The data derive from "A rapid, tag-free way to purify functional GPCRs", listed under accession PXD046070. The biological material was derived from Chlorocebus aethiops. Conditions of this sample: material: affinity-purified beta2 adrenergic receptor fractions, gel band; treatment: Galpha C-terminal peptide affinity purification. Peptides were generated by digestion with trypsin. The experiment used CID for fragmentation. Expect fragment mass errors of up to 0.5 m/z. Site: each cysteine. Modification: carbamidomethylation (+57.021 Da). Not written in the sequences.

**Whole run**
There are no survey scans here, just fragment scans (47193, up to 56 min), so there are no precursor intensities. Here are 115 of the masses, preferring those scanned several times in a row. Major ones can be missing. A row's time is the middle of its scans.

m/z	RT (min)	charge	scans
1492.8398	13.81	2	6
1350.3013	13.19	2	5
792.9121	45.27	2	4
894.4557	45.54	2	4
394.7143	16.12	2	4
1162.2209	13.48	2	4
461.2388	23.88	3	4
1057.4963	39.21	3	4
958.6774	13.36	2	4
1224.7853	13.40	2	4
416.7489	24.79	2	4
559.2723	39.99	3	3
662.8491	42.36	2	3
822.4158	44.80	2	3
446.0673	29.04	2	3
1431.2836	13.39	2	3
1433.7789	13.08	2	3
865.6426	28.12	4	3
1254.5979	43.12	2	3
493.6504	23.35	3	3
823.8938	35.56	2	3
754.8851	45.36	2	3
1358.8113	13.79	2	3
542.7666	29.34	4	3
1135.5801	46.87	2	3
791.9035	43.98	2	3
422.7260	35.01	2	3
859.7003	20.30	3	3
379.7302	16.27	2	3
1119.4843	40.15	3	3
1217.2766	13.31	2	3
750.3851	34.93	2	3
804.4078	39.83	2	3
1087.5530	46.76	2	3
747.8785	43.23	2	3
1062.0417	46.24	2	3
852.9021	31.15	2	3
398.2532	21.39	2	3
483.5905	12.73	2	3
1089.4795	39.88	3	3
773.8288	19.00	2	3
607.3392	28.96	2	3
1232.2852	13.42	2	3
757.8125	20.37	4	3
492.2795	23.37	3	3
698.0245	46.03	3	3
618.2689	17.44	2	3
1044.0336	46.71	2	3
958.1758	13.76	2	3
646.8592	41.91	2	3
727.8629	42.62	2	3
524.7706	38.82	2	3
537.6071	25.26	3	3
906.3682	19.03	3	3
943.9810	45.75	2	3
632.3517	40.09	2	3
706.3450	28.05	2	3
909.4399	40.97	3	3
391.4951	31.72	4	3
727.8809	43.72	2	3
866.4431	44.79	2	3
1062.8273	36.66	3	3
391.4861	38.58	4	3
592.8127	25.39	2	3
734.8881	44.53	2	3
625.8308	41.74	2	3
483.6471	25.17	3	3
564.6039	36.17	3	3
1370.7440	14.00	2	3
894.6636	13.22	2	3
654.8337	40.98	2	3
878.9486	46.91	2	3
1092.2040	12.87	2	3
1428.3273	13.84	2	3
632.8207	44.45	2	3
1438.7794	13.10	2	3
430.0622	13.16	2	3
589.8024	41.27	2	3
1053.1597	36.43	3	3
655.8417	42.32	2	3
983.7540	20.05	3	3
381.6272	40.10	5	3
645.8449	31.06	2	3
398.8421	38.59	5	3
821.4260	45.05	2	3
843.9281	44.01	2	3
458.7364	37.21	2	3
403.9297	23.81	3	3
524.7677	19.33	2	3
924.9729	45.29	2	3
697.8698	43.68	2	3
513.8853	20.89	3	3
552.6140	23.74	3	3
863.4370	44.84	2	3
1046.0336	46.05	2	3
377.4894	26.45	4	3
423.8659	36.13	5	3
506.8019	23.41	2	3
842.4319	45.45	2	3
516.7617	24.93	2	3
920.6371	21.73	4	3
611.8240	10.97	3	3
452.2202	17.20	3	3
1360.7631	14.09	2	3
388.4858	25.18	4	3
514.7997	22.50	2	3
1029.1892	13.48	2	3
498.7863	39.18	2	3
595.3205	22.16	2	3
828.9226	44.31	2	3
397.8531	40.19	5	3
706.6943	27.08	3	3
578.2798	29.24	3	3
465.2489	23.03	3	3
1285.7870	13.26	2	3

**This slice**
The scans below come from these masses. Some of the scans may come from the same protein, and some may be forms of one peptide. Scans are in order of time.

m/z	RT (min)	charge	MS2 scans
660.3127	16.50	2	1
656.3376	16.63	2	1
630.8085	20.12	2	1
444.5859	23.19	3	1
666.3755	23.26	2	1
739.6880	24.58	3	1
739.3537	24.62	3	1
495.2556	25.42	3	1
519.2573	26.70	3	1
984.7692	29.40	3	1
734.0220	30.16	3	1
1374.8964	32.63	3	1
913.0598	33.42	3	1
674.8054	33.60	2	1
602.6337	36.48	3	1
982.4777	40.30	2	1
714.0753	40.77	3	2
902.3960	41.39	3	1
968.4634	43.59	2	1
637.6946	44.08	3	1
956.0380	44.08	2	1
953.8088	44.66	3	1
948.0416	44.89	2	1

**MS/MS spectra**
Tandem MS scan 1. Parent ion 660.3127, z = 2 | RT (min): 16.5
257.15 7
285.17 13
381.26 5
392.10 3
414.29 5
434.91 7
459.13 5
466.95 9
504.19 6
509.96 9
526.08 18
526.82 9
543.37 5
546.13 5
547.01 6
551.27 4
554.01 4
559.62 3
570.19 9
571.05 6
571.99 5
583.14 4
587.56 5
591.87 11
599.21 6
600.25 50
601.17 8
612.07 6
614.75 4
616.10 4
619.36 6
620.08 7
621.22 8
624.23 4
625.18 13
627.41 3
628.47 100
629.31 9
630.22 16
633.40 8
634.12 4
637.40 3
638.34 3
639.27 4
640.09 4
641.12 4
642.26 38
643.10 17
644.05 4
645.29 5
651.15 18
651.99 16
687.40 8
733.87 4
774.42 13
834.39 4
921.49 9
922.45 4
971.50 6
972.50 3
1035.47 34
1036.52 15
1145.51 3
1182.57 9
Explained peaks: 543.37 -> y_5 | 600.25 -> y_6 +G | 687.40 -> y_7 +S | 834.39 -> y_8 +M(+15.99) | 921.49 -> y_9 +S | 1035.47 -> y_10 +N | 1182.57 -> y_11 +F | 591.87 -> y_11 2+ | 285.17 -> b_2 +HF | 633.40 -> b_5 +NSM(+15.99) | 1145.51 -> b_11 | 381.26 -> b_3-H2O | 651.15 -> p-H2O 2+ | 601.17 -> y_6 M+1 | 922.45 -> y_9 M+1 | 1036.52 -> y_10 M+1
ID: HFNSM(+15.99)SGPATVR (prob. 99%)
Protein: Acyl-CoA thioesterase 9 (ACOT9, A0A0D9RPJ3, Chlorocebus sabaeus)

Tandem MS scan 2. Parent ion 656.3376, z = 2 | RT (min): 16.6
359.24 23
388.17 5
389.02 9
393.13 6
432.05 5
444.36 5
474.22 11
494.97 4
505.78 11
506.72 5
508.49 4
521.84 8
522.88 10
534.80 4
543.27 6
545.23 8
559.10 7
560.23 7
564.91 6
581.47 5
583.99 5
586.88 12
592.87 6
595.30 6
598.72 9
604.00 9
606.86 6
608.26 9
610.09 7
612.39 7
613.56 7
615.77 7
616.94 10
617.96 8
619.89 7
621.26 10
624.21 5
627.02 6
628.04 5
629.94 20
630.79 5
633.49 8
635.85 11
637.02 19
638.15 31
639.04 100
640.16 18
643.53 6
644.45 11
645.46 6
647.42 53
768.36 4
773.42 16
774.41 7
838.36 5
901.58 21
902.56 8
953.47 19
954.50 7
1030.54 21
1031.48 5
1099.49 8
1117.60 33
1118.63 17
Explained peaks: 359.24 -> y_3 +AIR | 474.22 -> y_4 +D | 545.23 -> y_5 +A | 644.45 -> y_6 +V | 773.42 -> y_7 +E | 901.58 -> y_8 +K | 1030.54 -> y_9 +E | 1117.60 -> y_10 +S | 838.36 -> b_8 | 953.47 -> b_9 +D | 1099.49 -> y_10-H2O | 393.13 -> b_4-H2O | 647.42 -> p-H2O 2+ | 645.46 -> y_6 M+1 | 774.41 -> y_7 M+1 | 902.56 -> y_8 M+1 | 954.50 -> b_9 M+1 | 1031.48 -> y_9 M+1 | 1118.63 -> y_10 M+1
ID: GHSEKEVADAIR (prob. 99%)
Protein: 45 kDa calcium-binding protein (SDF4, A0A0D9S8Z2, Chlorocebus sabaeus)

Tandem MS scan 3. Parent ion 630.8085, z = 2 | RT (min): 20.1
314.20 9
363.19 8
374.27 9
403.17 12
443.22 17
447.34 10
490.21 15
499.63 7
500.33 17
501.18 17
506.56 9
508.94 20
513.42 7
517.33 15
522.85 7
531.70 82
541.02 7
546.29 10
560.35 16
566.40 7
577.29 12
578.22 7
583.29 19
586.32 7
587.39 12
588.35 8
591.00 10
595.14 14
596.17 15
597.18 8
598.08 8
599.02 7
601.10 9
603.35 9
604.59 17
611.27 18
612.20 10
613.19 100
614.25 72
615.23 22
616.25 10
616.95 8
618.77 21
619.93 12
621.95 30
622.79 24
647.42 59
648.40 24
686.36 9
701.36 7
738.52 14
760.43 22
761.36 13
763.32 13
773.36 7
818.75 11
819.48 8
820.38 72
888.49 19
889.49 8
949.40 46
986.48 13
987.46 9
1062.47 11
Explained peaks: 374.27 -> y_3 +VQK | 560.35 -> y_5 +DA | 647.42 -> y_6 +S | 760.43 -> y_7 +I | 888.49 -> y_8 +Q | 508.94 -> y_9 2+ +Q | 501.18 -> b_4 | 701.36 -> b_6 +IS | 986.48 -> b_9 +DAV | 586.32 -> a_5 | 621.95 -> p-H2O 2+ | 648.40 -> y_6 M+1 | 761.36 -> y_7 M+1 | 889.49 -> y_8 M+1 | 987.46 -> b_9 M+1
ID: DEQQISDAVQK (prob. 99%)
Protein: Hydroxysteroid dehydrogenase-like protein 2 (HSDL2, A0A0D9RIT0, Chlorocebus sabaeus)

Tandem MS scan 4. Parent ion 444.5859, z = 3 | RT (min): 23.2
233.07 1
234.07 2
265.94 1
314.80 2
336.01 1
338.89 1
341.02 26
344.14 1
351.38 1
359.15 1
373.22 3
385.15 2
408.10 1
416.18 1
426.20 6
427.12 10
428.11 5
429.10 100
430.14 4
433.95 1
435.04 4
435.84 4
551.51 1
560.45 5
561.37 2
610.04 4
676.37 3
Explained peaks: 676.37 -> y_6 | 560.45 -> y_10 2+ | 610.04 -> y_11 2+ +V | 341.02 -> b_3 +IVK
ID: IVKDSLSDDIVK (prob. 99%)
Protein: Hydroxysteroid dehydrogenase-like protein 2 (HSDL2, A0A0D9RIT0, Chlorocebus sabaeus)

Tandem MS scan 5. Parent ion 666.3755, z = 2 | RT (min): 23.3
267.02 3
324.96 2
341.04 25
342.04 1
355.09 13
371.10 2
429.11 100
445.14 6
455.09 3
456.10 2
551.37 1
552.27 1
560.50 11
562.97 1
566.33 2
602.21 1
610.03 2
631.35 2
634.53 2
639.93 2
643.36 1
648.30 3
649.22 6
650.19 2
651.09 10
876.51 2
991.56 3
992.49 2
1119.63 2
Explained peaks: 991.56 -> y_9 | 1119.63 -> y_10 +K | 560.50 -> y_10 2+ | 992.49 -> y_9 M+1
ID: IVKDSLSDDIVK (prob. 90%)
Protein: Hydroxysteroid dehydrogenase-like protein 2 (HSDL2, A0A0D9RIT0, Chlorocebus sabaeus)

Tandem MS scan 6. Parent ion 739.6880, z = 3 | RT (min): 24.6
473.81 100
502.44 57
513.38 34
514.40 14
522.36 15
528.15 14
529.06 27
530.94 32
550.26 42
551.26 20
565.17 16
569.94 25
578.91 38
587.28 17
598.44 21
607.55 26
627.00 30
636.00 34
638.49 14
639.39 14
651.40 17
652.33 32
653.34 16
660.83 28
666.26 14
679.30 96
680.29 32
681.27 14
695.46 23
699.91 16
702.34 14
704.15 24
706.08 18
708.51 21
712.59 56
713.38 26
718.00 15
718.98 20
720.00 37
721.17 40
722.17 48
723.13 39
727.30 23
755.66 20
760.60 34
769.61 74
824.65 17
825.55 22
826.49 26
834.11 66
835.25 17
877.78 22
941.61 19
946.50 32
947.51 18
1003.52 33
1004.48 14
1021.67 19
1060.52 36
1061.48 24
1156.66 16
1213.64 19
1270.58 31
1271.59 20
Explained peaks: 550.26 -> y_4 | 679.30 -> y_5 +E | 946.50 -> y_8 +PGI | 473.81 -> y_8 2+ | 1003.52 -> y_9 +G | 502.44 -> y_9 2+ | 1060.52 -> y_10 +G | 530.94 -> y_10 2+ | 587.28 -> y_11 2+ +L | 660.83 -> y_12 2+ +M(+15.99) | 1156.66 -> b_11 | 578.91 -> b_11 2+ | 1213.64 -> b_12 +G | 607.55 -> b_12 2+ | 1270.58 -> b_13 +G | 636.00 -> b_13 2+ | 769.61 -> b_16 2+ +PGI | 834.11 -> b_17 2+ +E | 877.78 -> b_18 2+ +S | 941.61 -> b_19 2+ +Q | 1021.67 -> b_20 2+ +C | 569.94 -> b_11-H2O 2+ | 598.44 -> b_12-H2O 2+ | 627.00 -> b_13-H2O 2+ | 760.60 -> b_16-H2O 2+ | 551.26 -> y_4 M+1 | 680.29 -> y_5 M+1 | 947.51 -> y_8 M+1 | 1004.48 -> y_9 M+1 | 1061.48 -> y_10 M+1 | 1271.59 -> b_13 M+1
ID: TAIHTAATEM(+15.99)LGGPGIESQCR isolated at M+1 (prob. 99%)
Protein: Hydroxysteroid dehydrogenase-like protein 2 (HSDL2, A0A0D9RIT0, Chlorocebus sabaeus)

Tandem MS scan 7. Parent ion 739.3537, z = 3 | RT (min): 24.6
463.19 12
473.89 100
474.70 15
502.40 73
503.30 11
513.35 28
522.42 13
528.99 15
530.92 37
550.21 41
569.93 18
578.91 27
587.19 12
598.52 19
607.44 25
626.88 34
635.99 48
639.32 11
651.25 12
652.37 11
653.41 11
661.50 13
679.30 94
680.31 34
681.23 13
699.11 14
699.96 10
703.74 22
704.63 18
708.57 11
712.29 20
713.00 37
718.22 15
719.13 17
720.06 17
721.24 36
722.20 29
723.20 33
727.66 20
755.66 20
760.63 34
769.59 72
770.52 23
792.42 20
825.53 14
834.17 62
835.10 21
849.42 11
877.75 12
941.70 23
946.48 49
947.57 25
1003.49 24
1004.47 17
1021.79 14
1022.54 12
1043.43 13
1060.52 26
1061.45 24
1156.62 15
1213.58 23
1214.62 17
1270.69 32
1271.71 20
Explained peaks: 463.19 -> y_3 +QCR | 550.21 -> y_4 +S | 679.30 -> y_5 +E | 792.42 -> y_6 +I | 849.42 -> y_7 +G | 946.48 -> y_8 +P | 473.89 -> y_8 2+ | 1003.49 -> y_9 +G | 502.40 -> y_9 2+ | 1060.52 -> y_10 +G | 530.92 -> y_10 2+ | 1022.54 -> y_19 2+ | 1043.43 -> b_10 | 522.42 -> b_10 2+ | 1156.62 -> b_11 +L | 1213.58 -> b_12 +G | 607.44 -> b_12 2+ | 1270.69 -> b_13 +G | 635.99 -> b_13 2+ | 713.00 -> b_15 2+ +PG | 769.59 -> b_16 2+ +I | 834.17 -> b_17 2+ +E | 877.75 -> b_18 2+ +S | 941.70 -> b_19 2+ +Q | 1021.79 -> b_20 2+ +C | 569.93 -> b_11-H2O 2+ | 626.88 -> b_13-H2O 2+ | 760.63 -> b_16-H2O 2+ | 680.31 -> y_5 M+1 | 947.57 -> y_8 M+1 | 1004.47 -> y_9 M+1 | 1214.62 -> b_12 M+1 | 1271.71 -> b_13 M+1
ID: TAIHTAATEM(+15.99)LGGPGIESQCR (prob. 95%)
Protein: Hydroxysteroid dehydrogenase-like protein 2 (HSDL2, A0A0D9RIT0, Chlorocebus sabaeus)

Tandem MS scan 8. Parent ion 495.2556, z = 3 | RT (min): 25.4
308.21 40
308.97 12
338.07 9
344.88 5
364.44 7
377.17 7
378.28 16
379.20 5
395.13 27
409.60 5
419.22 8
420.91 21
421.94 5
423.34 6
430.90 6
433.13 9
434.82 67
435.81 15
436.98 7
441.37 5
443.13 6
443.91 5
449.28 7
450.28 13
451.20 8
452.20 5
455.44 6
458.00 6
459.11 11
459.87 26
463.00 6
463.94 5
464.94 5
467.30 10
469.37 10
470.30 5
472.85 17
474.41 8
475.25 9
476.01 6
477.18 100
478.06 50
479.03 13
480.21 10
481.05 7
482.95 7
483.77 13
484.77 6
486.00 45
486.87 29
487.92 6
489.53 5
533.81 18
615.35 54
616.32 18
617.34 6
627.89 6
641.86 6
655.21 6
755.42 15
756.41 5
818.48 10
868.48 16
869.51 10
Explained peaks: 615.35 -> b_7 | 308.21 -> b_7 2+ | 616.32 -> b_7 M+1
ID: VNSAGDAIGLQPDAR (prob. 80%)
Protein: Rap guanine nucleotide exchange factor 3 (RAPGEF3, A0A0D9R2P5, Chlorocebus sabaeus), if the peptide is right

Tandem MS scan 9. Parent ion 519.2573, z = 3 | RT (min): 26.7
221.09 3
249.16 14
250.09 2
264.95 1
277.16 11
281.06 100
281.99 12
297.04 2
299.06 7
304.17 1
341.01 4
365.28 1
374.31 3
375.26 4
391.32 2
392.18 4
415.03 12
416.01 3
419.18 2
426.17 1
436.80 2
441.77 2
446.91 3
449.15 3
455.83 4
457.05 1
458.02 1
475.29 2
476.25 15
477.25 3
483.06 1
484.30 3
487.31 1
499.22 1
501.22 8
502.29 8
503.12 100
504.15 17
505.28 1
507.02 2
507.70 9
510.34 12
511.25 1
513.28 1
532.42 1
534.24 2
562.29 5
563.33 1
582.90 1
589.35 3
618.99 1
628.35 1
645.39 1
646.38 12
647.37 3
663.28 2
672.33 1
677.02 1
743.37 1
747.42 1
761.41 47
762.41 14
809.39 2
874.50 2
Explained peaks: 475.29 -> y_5 | 589.35 -> y_6 +N | 484.30 -> b_8 2+ | 646.38 -> y_7 or b_5
ID: FDHVFYTGNTAVGK (prob. 90%)
Protein: Aldehyde dehydrogenase (ALDH3A2, A0A0D9R678, Chlorocebus sabaeus)

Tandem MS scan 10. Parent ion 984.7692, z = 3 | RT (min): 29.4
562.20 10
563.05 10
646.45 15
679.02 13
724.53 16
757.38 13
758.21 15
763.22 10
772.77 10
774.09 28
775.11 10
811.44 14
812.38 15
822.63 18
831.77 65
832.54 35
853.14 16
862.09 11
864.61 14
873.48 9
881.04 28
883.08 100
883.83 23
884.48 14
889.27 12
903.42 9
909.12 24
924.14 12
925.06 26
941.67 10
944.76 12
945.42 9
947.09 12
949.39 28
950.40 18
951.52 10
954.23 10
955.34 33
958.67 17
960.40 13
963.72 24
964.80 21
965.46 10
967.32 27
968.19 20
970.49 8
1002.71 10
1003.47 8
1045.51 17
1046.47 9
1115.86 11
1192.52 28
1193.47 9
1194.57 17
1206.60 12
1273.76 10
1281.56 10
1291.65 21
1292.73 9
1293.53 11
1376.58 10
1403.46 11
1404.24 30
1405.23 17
Explained peaks: 811.44 -> y_7 | 958.67 -> y_8 +M(+15.99) | 1045.51 -> y_9 +S | 1192.52 -> y_10 +M(+15.99) | 1291.65 -> y_11 +V | 853.14 -> y_15 2+ | 954.23 -> y_17 2+ +SD | 1002.71 -> y_18 2+ +P | 949.39 -> b_10 | 1376.58 -> b_14 | 831.77 -> b_17 2+ +ADV | 881.04 -> b_18 2+ +V | 724.53 -> y_6 or b_15 2+ | 950.40 -> b_10 M+1 | 1193.47 -> y_10 M+1 | 1292.73 -> y_11 M+1
ID: SKGGNVGYGEPSDQADVVM(+15.99)SM(+15.99)STDDFVK (prob. 90%)
Protein: Hydroxysteroid dehydrogenase-like protein 2 (HSDL2, A0A0D9RIT0, Chlorocebus sabaeus)

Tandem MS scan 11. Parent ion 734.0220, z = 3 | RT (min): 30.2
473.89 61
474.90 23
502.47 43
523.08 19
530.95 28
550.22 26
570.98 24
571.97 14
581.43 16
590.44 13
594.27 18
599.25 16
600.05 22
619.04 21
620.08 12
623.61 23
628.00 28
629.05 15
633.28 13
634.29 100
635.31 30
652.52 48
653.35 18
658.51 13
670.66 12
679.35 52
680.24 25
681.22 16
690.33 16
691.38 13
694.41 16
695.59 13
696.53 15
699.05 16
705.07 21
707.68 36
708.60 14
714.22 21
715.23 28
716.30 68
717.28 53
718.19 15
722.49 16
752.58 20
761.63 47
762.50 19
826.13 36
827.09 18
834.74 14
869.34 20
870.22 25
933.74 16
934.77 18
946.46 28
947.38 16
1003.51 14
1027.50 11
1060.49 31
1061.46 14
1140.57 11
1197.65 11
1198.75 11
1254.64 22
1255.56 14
Relative to scan 7, the neutral mass is about 16.00 Da lighter. The peaks in common include that scan's y_4, y_5, y_8, y_8 2+, y_9, y_9 2+, y_10 and y_10 2+. Shifted by that mass, divided by the ion's charge: scan 7's b_10 to 1027.50, b_11 to 1140.57, b_12 to 1197.65, b_12 2+ to 599.25, b_13 to 1254.64.
Explained peaks: 550.22 -> y_4 | 679.35 -> y_5 +E | 946.46 -> y_8 +PGI | 473.89 -> y_8 2+ | 1003.51 -> y_9 +G | 502.47 -> y_9 2+ | 1060.49 -> y_10 +G | 530.95 -> y_10 2+ | 1027.50 -> b_10 | 1140.57 -> b_11 +L | 570.98 -> b_11 2+ | 1197.65 -> b_12 +G | 599.25 -> b_12 2+ | 1254.64 -> b_13 +G | 628.00 -> b_13 2+ | 705.07 -> b_15 2+ +PG | 761.63 -> b_16 2+ +I | 826.13 -> b_17 2+ +E | 869.34 -> b_18 2+ +S | 933.74 -> b_19 2+ +Q | 590.44 -> b_12-H2O 2+ | 752.58 -> b_16-H2O 2+ | 680.24 -> y_5 M+1 | 947.38 -> y_8 M+1 | 1061.46 -> y_10 M+1 | 1255.56 -> b_13 M+1
ID: TAIHTAATEMLGGPGIESQCR (prob. 99%)
Protein: Hydroxysteroid dehydrogenase-like protein 2 (HSDL2, A0A0D9RIT0, Chlorocebus sabaeus)

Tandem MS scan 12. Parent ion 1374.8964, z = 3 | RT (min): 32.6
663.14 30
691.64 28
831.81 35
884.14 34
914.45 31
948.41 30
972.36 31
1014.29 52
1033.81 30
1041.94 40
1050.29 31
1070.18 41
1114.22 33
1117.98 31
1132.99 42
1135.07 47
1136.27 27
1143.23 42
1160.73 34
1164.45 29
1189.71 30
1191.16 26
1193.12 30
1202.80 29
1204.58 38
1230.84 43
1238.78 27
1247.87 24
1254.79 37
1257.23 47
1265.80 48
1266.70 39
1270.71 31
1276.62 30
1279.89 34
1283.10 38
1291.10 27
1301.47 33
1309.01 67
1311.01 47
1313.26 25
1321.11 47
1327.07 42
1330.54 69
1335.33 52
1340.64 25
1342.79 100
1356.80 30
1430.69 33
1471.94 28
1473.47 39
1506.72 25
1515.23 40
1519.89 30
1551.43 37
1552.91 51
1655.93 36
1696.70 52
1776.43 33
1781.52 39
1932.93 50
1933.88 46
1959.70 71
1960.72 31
Explained peaks: -
ID: unassigned

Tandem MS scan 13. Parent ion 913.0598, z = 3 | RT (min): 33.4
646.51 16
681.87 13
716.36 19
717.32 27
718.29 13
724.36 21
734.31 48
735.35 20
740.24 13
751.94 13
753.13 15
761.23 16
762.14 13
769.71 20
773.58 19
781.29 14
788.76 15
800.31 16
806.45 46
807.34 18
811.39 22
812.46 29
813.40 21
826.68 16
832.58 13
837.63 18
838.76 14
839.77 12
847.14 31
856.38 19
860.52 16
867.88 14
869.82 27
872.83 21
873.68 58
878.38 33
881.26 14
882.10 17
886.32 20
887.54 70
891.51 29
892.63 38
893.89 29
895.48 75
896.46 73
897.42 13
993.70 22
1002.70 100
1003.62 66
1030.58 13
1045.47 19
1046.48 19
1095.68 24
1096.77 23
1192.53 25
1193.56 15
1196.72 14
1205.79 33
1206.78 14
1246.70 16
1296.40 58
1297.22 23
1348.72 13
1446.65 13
Against scan 10, this peptide measures about 215.13 Da lighter. The peaks in common include scan 10's y_7, y_9, y_10 and y_18 2+. Shifted by that mass, divided by the ion's charge: that scan's b_10 to 734.31 (b_8 here), b_18 2+ to 773.58 (b_16 2+ here).
Explained peaks: 724.36 -> y_6 | 811.39 -> y_7 +S | 1045.47 -> y_9 +SM(+15.99) | 1192.53 -> y_10 +M(+15.99) | 646.51 -> y_11 2+ +V | 788.76 -> y_14 2+ +ADV | 1002.70 -> y_18 2+ | 1095.68 -> y_20 2+ +GE | 1205.79 -> y_22 2+ +GY | 734.31 -> b_8 | 1446.65 -> b_15 | 773.58 -> b_16 2+ +V | 847.14 -> b_17 2+ +M(+15.99) | 1296.40 -> b_25 2+ | 716.36 -> b_8-H2O | 717.32 -> b_8-NH3 | 718.29 -> b_8-NH3 M+1 | 735.35 -> b_8 M+1 | 1193.56 -> y_10 M+1
ID: GGNVGYGEPSDQADVVM(+15.99)SM(+15.99)STDDFVK (prob. 90%)
Protein: Hydroxysteroid dehydrogenase-like protein 2 (HSDL2, A0A0D9RIT0, Chlorocebus sabaeus)

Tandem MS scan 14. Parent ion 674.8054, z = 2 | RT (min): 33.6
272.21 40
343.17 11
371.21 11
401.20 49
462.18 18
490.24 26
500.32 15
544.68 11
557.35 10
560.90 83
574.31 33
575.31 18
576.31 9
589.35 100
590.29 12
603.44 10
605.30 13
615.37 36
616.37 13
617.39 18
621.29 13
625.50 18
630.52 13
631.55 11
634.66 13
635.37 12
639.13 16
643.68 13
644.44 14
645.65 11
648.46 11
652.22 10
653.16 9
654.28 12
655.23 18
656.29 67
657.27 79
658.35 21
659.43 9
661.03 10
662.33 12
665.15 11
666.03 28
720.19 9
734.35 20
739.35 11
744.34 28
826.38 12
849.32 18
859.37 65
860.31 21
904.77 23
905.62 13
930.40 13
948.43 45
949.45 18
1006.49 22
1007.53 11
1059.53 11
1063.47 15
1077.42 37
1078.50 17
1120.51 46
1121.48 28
Explained peaks: 272.21 -> y_2 +PR | 401.20 -> y_3 +E | 500.32 -> y_4 +V | 615.37 -> y_5 +D | 744.34 -> y_6 +E | 859.37 -> y_7 +D | 1006.49 -> y_8 +F | 1063.47 -> y_9 +G | 1120.51 -> y_10 +G | 560.90 -> y_10 2+ | 617.39 -> y_11 2+ +L | 343.17 -> b_4 | 490.24 -> b_5 +F | 605.30 -> b_6 +D | 734.35 -> b_7 +E | 849.32 -> b_8 +D | 948.43 -> b_9 +V | 1077.42 -> b_10 +E | 930.40 -> b_9-H2O | 1059.53 -> b_10-H2O | 462.18 -> a_5 | 666.03 -> p-H2O 2+ | 616.37 -> y_5 M+1 | 860.31 -> y_7 M+1 | 949.45 -> b_9 M+1 | 1007.53 -> y_8 M+1 | 1078.50 -> b_10 M+1 | 1121.48 -> y_10 M+1
ID: DLGGFDEDVEPR (prob. 99%)
Protein: 45 kDa calcium-binding protein (SDF4, A0A0D9S8Z2, Chlorocebus sabaeus)

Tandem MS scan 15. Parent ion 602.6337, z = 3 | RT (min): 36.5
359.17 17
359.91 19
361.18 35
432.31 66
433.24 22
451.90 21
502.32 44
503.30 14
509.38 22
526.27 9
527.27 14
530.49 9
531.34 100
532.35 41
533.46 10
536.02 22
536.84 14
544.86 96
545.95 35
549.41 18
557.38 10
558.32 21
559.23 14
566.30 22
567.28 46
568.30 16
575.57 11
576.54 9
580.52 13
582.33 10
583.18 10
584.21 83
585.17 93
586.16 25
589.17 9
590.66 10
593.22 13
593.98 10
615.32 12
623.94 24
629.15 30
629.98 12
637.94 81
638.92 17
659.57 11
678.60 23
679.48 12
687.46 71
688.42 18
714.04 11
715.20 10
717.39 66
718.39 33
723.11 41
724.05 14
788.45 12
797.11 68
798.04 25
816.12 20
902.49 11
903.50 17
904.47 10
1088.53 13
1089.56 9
Explained peaks: 902.49 -> y_8 | 451.90 -> y_8 2+ | 509.38 -> y_9 2+ +D | 580.52 -> y_11 2+ +AA | 359.91 -> y_6 2+ or b_6 2+ | 544.86 -> y_10 2+ or b_10 2+ | 1088.53 -> y_10 or b_10
ID: YLCIPAADSPSQNLTR (prob. 90%)
Protein: JNK pathway associated phosphatase (DUSP22, A0A0D9R497, Chlorocebus sabaeus)

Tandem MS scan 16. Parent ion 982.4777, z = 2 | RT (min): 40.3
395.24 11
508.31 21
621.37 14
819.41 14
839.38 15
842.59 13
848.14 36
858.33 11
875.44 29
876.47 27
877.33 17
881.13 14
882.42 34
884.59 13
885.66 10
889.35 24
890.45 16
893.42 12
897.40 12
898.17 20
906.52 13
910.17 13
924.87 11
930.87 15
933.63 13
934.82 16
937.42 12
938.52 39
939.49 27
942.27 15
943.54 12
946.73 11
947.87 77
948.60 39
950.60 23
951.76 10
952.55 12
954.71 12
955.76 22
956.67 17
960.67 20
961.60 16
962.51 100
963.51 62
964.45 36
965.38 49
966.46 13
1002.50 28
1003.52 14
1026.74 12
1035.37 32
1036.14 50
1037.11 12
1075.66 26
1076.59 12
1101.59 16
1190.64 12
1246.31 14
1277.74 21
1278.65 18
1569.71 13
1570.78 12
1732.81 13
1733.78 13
Explained peaks: 395.24 -> y_3 +YGR | 508.31 -> y_4 +L | 621.37 -> y_5 +L | 962.51 -> y_8 +PDE | 1075.66 -> y_9 +L | 1190.64 -> y_10 +D | 1277.74 -> y_11 +S | 848.14 -> y_14 2+ +CQE | 897.40 -> y_15 2+ +V | 889.35 -> b_8 | 1002.50 -> b_9 +L | 1569.71 -> b_14 | 1732.81 -> b_15 +Y | 890.45 -> b_8 M+1 | 963.51 -> y_8 M+1 | 1003.52 -> b_9 M+1 | 1076.59 -> y_9 M+1 | 1278.65 -> y_11 M+1 | 1570.78 -> b_14 M+1 | 1733.78 -> b_15 M+1
ID: AVVCQESDLPDELLYGR (prob. 99%)
Protein: LanC-like protein 2 (LANCL2, A0A0D9RU51, Chlorocebus sabaeus)

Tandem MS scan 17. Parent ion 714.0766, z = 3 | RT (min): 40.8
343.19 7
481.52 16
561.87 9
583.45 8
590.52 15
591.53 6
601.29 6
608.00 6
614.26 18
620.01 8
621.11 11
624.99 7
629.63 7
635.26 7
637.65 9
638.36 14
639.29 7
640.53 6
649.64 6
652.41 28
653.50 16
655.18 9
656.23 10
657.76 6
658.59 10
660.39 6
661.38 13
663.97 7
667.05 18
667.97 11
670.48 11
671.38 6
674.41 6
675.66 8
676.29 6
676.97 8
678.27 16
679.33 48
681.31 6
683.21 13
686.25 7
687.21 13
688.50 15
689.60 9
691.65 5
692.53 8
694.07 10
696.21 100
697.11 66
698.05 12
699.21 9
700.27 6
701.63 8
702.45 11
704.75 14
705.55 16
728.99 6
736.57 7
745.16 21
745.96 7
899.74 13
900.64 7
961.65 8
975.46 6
Explained peaks: 343.19 -> y_3 +PVK | 652.41 -> y_6 +PIV | 961.65 -> y_9 +PVL | 481.52 -> y_9 2+ | 583.45 -> y_11 2+ +FG | 704.75 -> y_13 2+ +EI | 975.46 -> b_8 | 561.87 -> b_9 2+ +F | 590.52 -> b_10 2+ +G | 688.50 -> b_12 2+ +PV | 745.16 -> b_13 2+ +L | 899.74 -> b_16 2+ +PIV | 679.33 -> b_12-H2O 2+ | 653.50 -> y_6 M+1
ID: TKVM(+15.99)QEEIFGPVLPIVPVK (prob. 90%)
Protein: Aldehyde dehydrogenase (ALDH3A2, A0A0D9R678, Chlorocebus sabaeus)

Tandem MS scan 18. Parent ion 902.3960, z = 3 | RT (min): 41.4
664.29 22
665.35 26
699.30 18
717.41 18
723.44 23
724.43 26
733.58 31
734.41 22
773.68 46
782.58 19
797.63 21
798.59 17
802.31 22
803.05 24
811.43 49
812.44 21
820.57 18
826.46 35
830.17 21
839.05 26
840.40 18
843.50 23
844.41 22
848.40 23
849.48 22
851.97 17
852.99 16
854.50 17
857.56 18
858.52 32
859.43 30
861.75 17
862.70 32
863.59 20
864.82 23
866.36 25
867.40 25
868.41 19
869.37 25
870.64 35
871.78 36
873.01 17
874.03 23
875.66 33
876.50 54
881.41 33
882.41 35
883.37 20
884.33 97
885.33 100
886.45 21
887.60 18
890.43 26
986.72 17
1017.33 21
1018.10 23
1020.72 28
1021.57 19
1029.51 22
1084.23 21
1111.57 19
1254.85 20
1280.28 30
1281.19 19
Compared with scan 13, this peptide measures about 31.99 Da lighter. Recurring here: scan 13's b_16 2+, y_6 and y_7. Shifted by that mass, divided by the ion's charge: scan 13's b_25 2+ to 1280.28, y_18 2+ to 986.72.
Explained peaks: 724.43 -> y_6 | 811.43 -> y_7 +S | 1029.51 -> y_9 +SM | 986.72 -> y_18 2+ | 773.68 -> b_16 2+ | 839.05 -> b_17 2+ +M | 882.41 -> b_18 2+ +S | 1280.28 -> b_25 2+ | 812.44 -> y_7 M+1
ID: GGNVGYGEPSDQADVVMSMSTDDFVK (prob. 60%)
Protein: Hydroxysteroid dehydrogenase-like protein 2 (HSDL2, A0A0D9RIT0, Chlorocebus sabaeus), if the peptide is right

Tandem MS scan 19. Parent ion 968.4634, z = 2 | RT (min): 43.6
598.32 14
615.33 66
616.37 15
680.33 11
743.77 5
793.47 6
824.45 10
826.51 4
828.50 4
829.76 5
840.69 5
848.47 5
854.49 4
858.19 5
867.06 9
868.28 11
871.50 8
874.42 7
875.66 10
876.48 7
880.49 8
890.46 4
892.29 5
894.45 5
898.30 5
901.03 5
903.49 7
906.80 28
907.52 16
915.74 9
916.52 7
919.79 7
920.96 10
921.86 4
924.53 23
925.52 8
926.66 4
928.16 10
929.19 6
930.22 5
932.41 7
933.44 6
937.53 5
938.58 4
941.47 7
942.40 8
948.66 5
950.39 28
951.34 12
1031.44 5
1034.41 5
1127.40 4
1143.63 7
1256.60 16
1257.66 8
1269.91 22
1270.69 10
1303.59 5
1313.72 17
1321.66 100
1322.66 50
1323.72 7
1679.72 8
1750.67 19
Explained peaks: 680.33 -> y_7 | 793.47 -> y_8 +L | 1321.66 -> y_13 | 615.33 -> b_5 | 1143.63 -> b_10 | 1256.60 -> b_11 +L | 1303.59 -> y_13-H2O | 598.32 -> b_5-NH3 | 854.49 -> b_7-H2O | 941.47 -> b_8-H2O | 942.40 -> b_8-NH3 | 616.37 -> b_5 M+1 | 1257.66 -> b_11 M+1 | 1322.66 -> y_13 M+1
ID: NLCNIPCSALLSSDITAS (prob. 60%)
Protein: Lysozyme C (LYZ, P00698, Gallus gallus), a common contaminant, if the peptide is right

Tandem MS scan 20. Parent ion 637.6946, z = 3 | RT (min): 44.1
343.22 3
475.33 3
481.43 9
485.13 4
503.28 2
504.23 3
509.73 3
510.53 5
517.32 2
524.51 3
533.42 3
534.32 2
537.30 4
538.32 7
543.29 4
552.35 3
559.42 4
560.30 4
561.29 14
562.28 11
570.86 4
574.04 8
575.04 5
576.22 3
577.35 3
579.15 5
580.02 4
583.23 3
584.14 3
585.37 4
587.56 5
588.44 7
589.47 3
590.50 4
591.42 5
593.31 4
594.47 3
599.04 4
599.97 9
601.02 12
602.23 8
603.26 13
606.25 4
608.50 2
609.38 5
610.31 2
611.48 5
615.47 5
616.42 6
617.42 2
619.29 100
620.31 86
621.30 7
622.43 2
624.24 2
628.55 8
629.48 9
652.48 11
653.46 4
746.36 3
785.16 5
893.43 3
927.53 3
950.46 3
Relative to scan 17, this peptide measures about 229.15 Da lighter. Recurring here: scan 17's y_3, y_6 and y_9 2+. Shifted by that mass: scan 17's b_8 to 746.36 (b_6 here).
Explained peaks: 343.22 -> y_3 +PVK | 652.48 -> y_6 +PIV | 481.43 -> y_9 2+ +PVL | 504.23 -> b_4 | 746.36 -> b_6 +EI | 893.43 -> b_7 +F | 950.46 -> b_8 +G | 653.46 -> y_6 M+1
ID: VM(+15.99)QEEIFGPVLPIVPVK (prob. 90%)
Protein: Aldehyde dehydrogenase (ALDH3A2, A0A0D9R678, Chlorocebus sabaeus)

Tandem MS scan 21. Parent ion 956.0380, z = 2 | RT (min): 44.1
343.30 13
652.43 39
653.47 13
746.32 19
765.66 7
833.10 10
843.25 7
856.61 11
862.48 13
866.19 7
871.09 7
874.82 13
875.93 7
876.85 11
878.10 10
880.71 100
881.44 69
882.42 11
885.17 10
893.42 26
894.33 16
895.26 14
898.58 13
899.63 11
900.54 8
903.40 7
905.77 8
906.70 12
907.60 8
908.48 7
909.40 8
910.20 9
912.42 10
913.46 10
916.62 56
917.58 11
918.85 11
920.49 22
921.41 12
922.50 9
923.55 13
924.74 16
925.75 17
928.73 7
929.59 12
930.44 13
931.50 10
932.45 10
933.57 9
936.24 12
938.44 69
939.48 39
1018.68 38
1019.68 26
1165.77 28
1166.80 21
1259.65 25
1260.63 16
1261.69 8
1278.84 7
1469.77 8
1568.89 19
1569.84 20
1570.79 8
Same neutral mass as scan 20, at another charge and at about the same time. Recurring here: that scan's b_6, b_7, y_3 and y_6.
Explained peaks: 343.30 -> y_3 +PVK | 652.43 -> y_6 +PIV | 765.66 -> y_7 +L | 1018.68 -> y_10 +GPV | 1165.77 -> y_11 +F | 1278.84 -> y_12 +I | 833.10 -> y_15 2+ +QEE | 906.70 -> y_16 2+ +M(+15.99) | 746.32 -> b_6 | 893.42 -> b_7 +F | 1259.65 -> b_11 | 1469.77 -> b_13 +PI | 1568.89 -> b_14 +V | 653.47 -> y_6 M+1 | 894.33 -> b_7 M+1 | 1019.68 -> y_10 M+1 | 1166.80 -> y_11 M+1 | 1260.63 -> b_11 M+1 | 1569.84 -> b_14 M+1
ID: VM(+15.99)QEEIFGPVLPIVPVK (prob. 99%)
Protein: Aldehyde dehydrogenase (ALDH3A2, A0A0D9R678, Chlorocebus sabaeus)

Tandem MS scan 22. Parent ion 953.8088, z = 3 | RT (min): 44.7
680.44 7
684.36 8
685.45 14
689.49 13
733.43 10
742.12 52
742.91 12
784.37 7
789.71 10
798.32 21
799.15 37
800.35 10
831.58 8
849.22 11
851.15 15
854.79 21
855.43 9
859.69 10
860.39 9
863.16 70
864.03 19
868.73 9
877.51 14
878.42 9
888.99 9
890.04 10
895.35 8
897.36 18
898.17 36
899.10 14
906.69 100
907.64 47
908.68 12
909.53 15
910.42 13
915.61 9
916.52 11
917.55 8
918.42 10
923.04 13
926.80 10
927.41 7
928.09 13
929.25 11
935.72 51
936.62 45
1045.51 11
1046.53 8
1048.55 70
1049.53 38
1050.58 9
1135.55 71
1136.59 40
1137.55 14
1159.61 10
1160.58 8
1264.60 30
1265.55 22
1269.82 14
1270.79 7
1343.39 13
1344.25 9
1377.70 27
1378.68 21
Explained peaks: 1048.55 -> y_8 | 1135.55 -> y_9 +S | 1264.60 -> y_10 +E | 1377.70 -> y_11 +L | 689.49 -> y_11 2+ | 851.15 -> y_14 2+ +PLI | 1045.51 -> b_10 | 1159.61 -> b_11 +N | 685.45 -> b_13 2+ +PL | 742.12 -> b_14 2+ +I | 863.16 -> b_16 2+ +LE | 906.69 -> b_17 2+ +S | 1269.82 -> b_23 2+ | 1343.39 -> b_24 2+ +F | 918.42 -> a_9 | 1046.53 -> b_10 M+1 | 1049.53 -> y_8 M+1 | 1136.59 -> y_9 M+1 | 1160.58 -> b_11 M+1 | 1265.55 -> y_10 M+1 | 1378.68 -> y_11 M+1
ID: DSENKGPAFVNPLILESPEEEELFR (prob. 90%)
Protein: Acyl-CoA thioesterase 9 (ACOT9, A0A0D9RPJ3, Chlorocebus sabaeus)

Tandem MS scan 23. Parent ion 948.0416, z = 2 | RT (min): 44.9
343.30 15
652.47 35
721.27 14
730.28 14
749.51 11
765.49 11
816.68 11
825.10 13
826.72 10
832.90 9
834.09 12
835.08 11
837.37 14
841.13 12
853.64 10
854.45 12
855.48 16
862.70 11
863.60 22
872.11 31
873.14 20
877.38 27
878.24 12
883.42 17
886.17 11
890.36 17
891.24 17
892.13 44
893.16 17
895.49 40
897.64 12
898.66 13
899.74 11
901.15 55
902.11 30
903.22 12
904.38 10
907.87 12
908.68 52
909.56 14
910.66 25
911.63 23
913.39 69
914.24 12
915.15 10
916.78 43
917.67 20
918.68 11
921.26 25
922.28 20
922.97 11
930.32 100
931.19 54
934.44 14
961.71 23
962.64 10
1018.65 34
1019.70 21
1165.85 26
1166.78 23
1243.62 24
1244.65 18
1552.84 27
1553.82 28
Against scan 21, this peptide measures about 15.99 Da lighter. The peaks in common include that scan's y_3, y_6, y_7, y_10, y_11 and y_15 2+. Shifted by that mass, divided by the ion's charge: that scan's b_6 to 730.28, b_7 to 877.38, b_11 to 1243.62, b_14 to 1552.84, y_16 2+ to 898.66.
Explained peaks: 343.30 -> y_3 +PVK | 652.47 -> y_6 +PIV | 765.49 -> y_7 +L | 961.71 -> y_9 +PV | 1018.65 -> y_10 +G | 1165.85 -> y_11 +F | 832.90 -> y_15 2+ | 898.66 -> y_16 2+ +M | 730.28 -> b_6 | 877.38 -> b_7 +F | 934.44 -> b_8 +G | 1243.62 -> b_11 +PVL | 1552.84 -> b_14 +PIV | 878.24 -> b_7 M+1 | 962.64 -> y_9 M+1 | 1019.70 -> y_10 M+1 | 1166.78 -> y_11 M+1 | 1244.65 -> b_11 M+1 | 1553.82 -> b_14 M+1
ID: VMQEEIFGPVLPIVPVK (prob. 99%)
Protein: Aldehyde dehydrogenase (ALDH3A2, A0A0D9R678, Chlorocebus sabaeus)

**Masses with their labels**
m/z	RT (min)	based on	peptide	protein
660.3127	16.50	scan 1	HFNSM(+15.99)SGPATVR	ACOT9
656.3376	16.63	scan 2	GHSEKEVADAIR	SDF4
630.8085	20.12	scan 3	DEQQISDAVQK	HSDL2
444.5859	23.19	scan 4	IVKDSLSDDIVK	HSDL2
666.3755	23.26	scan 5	IVKDSLSDDIVK	HSDL2
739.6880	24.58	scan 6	TAIHTAATEM(+15.99)LGGPGIESQCR isolated at M+1	HSDL2
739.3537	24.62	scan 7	TAIHTAATEM(+15.99)LGGPGIESQCR	HSDL2
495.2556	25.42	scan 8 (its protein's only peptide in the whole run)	VNSAGDAIGLQPDAR (uncertain)	RAPGEF3, if the peptide is right (rests on one peptide)
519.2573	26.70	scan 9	FDHVFYTGNTAVGK	ALDH3A2
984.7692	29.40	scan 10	SKGGNVGYGEPSDQADVVM(+15.99)SM(+15.99)STDDFVK	HSDL2
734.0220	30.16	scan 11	TAIHTAATEMLGGPGIESQCR	HSDL2
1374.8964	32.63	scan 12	no label	-
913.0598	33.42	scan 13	GGNVGYGEPSDQADVVM(+15.99)SM(+15.99)STDDFVK	HSDL2
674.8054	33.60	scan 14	DLGGFDEDVEPR	SDF4
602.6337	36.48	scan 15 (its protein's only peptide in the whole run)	YLCIPAADSPSQNLTR	DUSP22 (rests on one peptide)
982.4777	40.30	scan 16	AVVCQESDLPDELLYGR	LANCL2
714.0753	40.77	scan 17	TKVM(+15.99)QEEIFGPVLPIVPVK	ALDH3A2
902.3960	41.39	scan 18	GGNVGYGEPSDQADVVMSMSTDDFVK (uncertain)	HSDL2, if the peptide is right
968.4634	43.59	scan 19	NLCNIPCSALLSSDITAS (uncertain)	LYZ of Gallus gallus, a contaminant, if the peptide is right
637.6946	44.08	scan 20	VM(+15.99)QEEIFGPVLPIVPVK	ALDH3A2
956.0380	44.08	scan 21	VM(+15.99)QEEIFGPVLPIVPVK	ALDH3A2
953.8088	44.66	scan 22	DSENKGPAFVNPLILESPEEEELFR	ACOT9
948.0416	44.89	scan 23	VMQEEIFGPVLPIVPVK	ALDH3A2

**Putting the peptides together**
- Scans 1 and 22: 2 peptides of Acyl-CoA thioesterase 9 (ACOT9, A0A0D9RPJ3, Chlorocebus sabaeus). These scans cover residues 216-240 and 430-441 of its 456 residues.
- Scans 2 and 14: 2 peptides of 45 kDa calcium-binding protein (SDF4, A0A0D9S8Z2, Chlorocebus sabaeus). These scans cover residues 86-97 and 171-182 of its 362 residues.
- Scans 3, 4, 5, 6, 7, 10, 11 and 13: 5 peptides of Hydroxysteroid dehydrogenase-like protein 2 (HSDL2, A0A0D9RIT0, Chlorocebus sabaeus). These scans cover residues 77-87, 199-219, 316-327 and 351-378 of its 384 residues. Scan 18 may belong here too.
- Scans 9, 17, 20, 21 and 23: 3 peptides of Aldehyde dehydrogenase (ALDH3A2, A0A0D9R678, Chlorocebus sabaeus). These scans cover residues 178-191 and 325-343 of its 485 residues.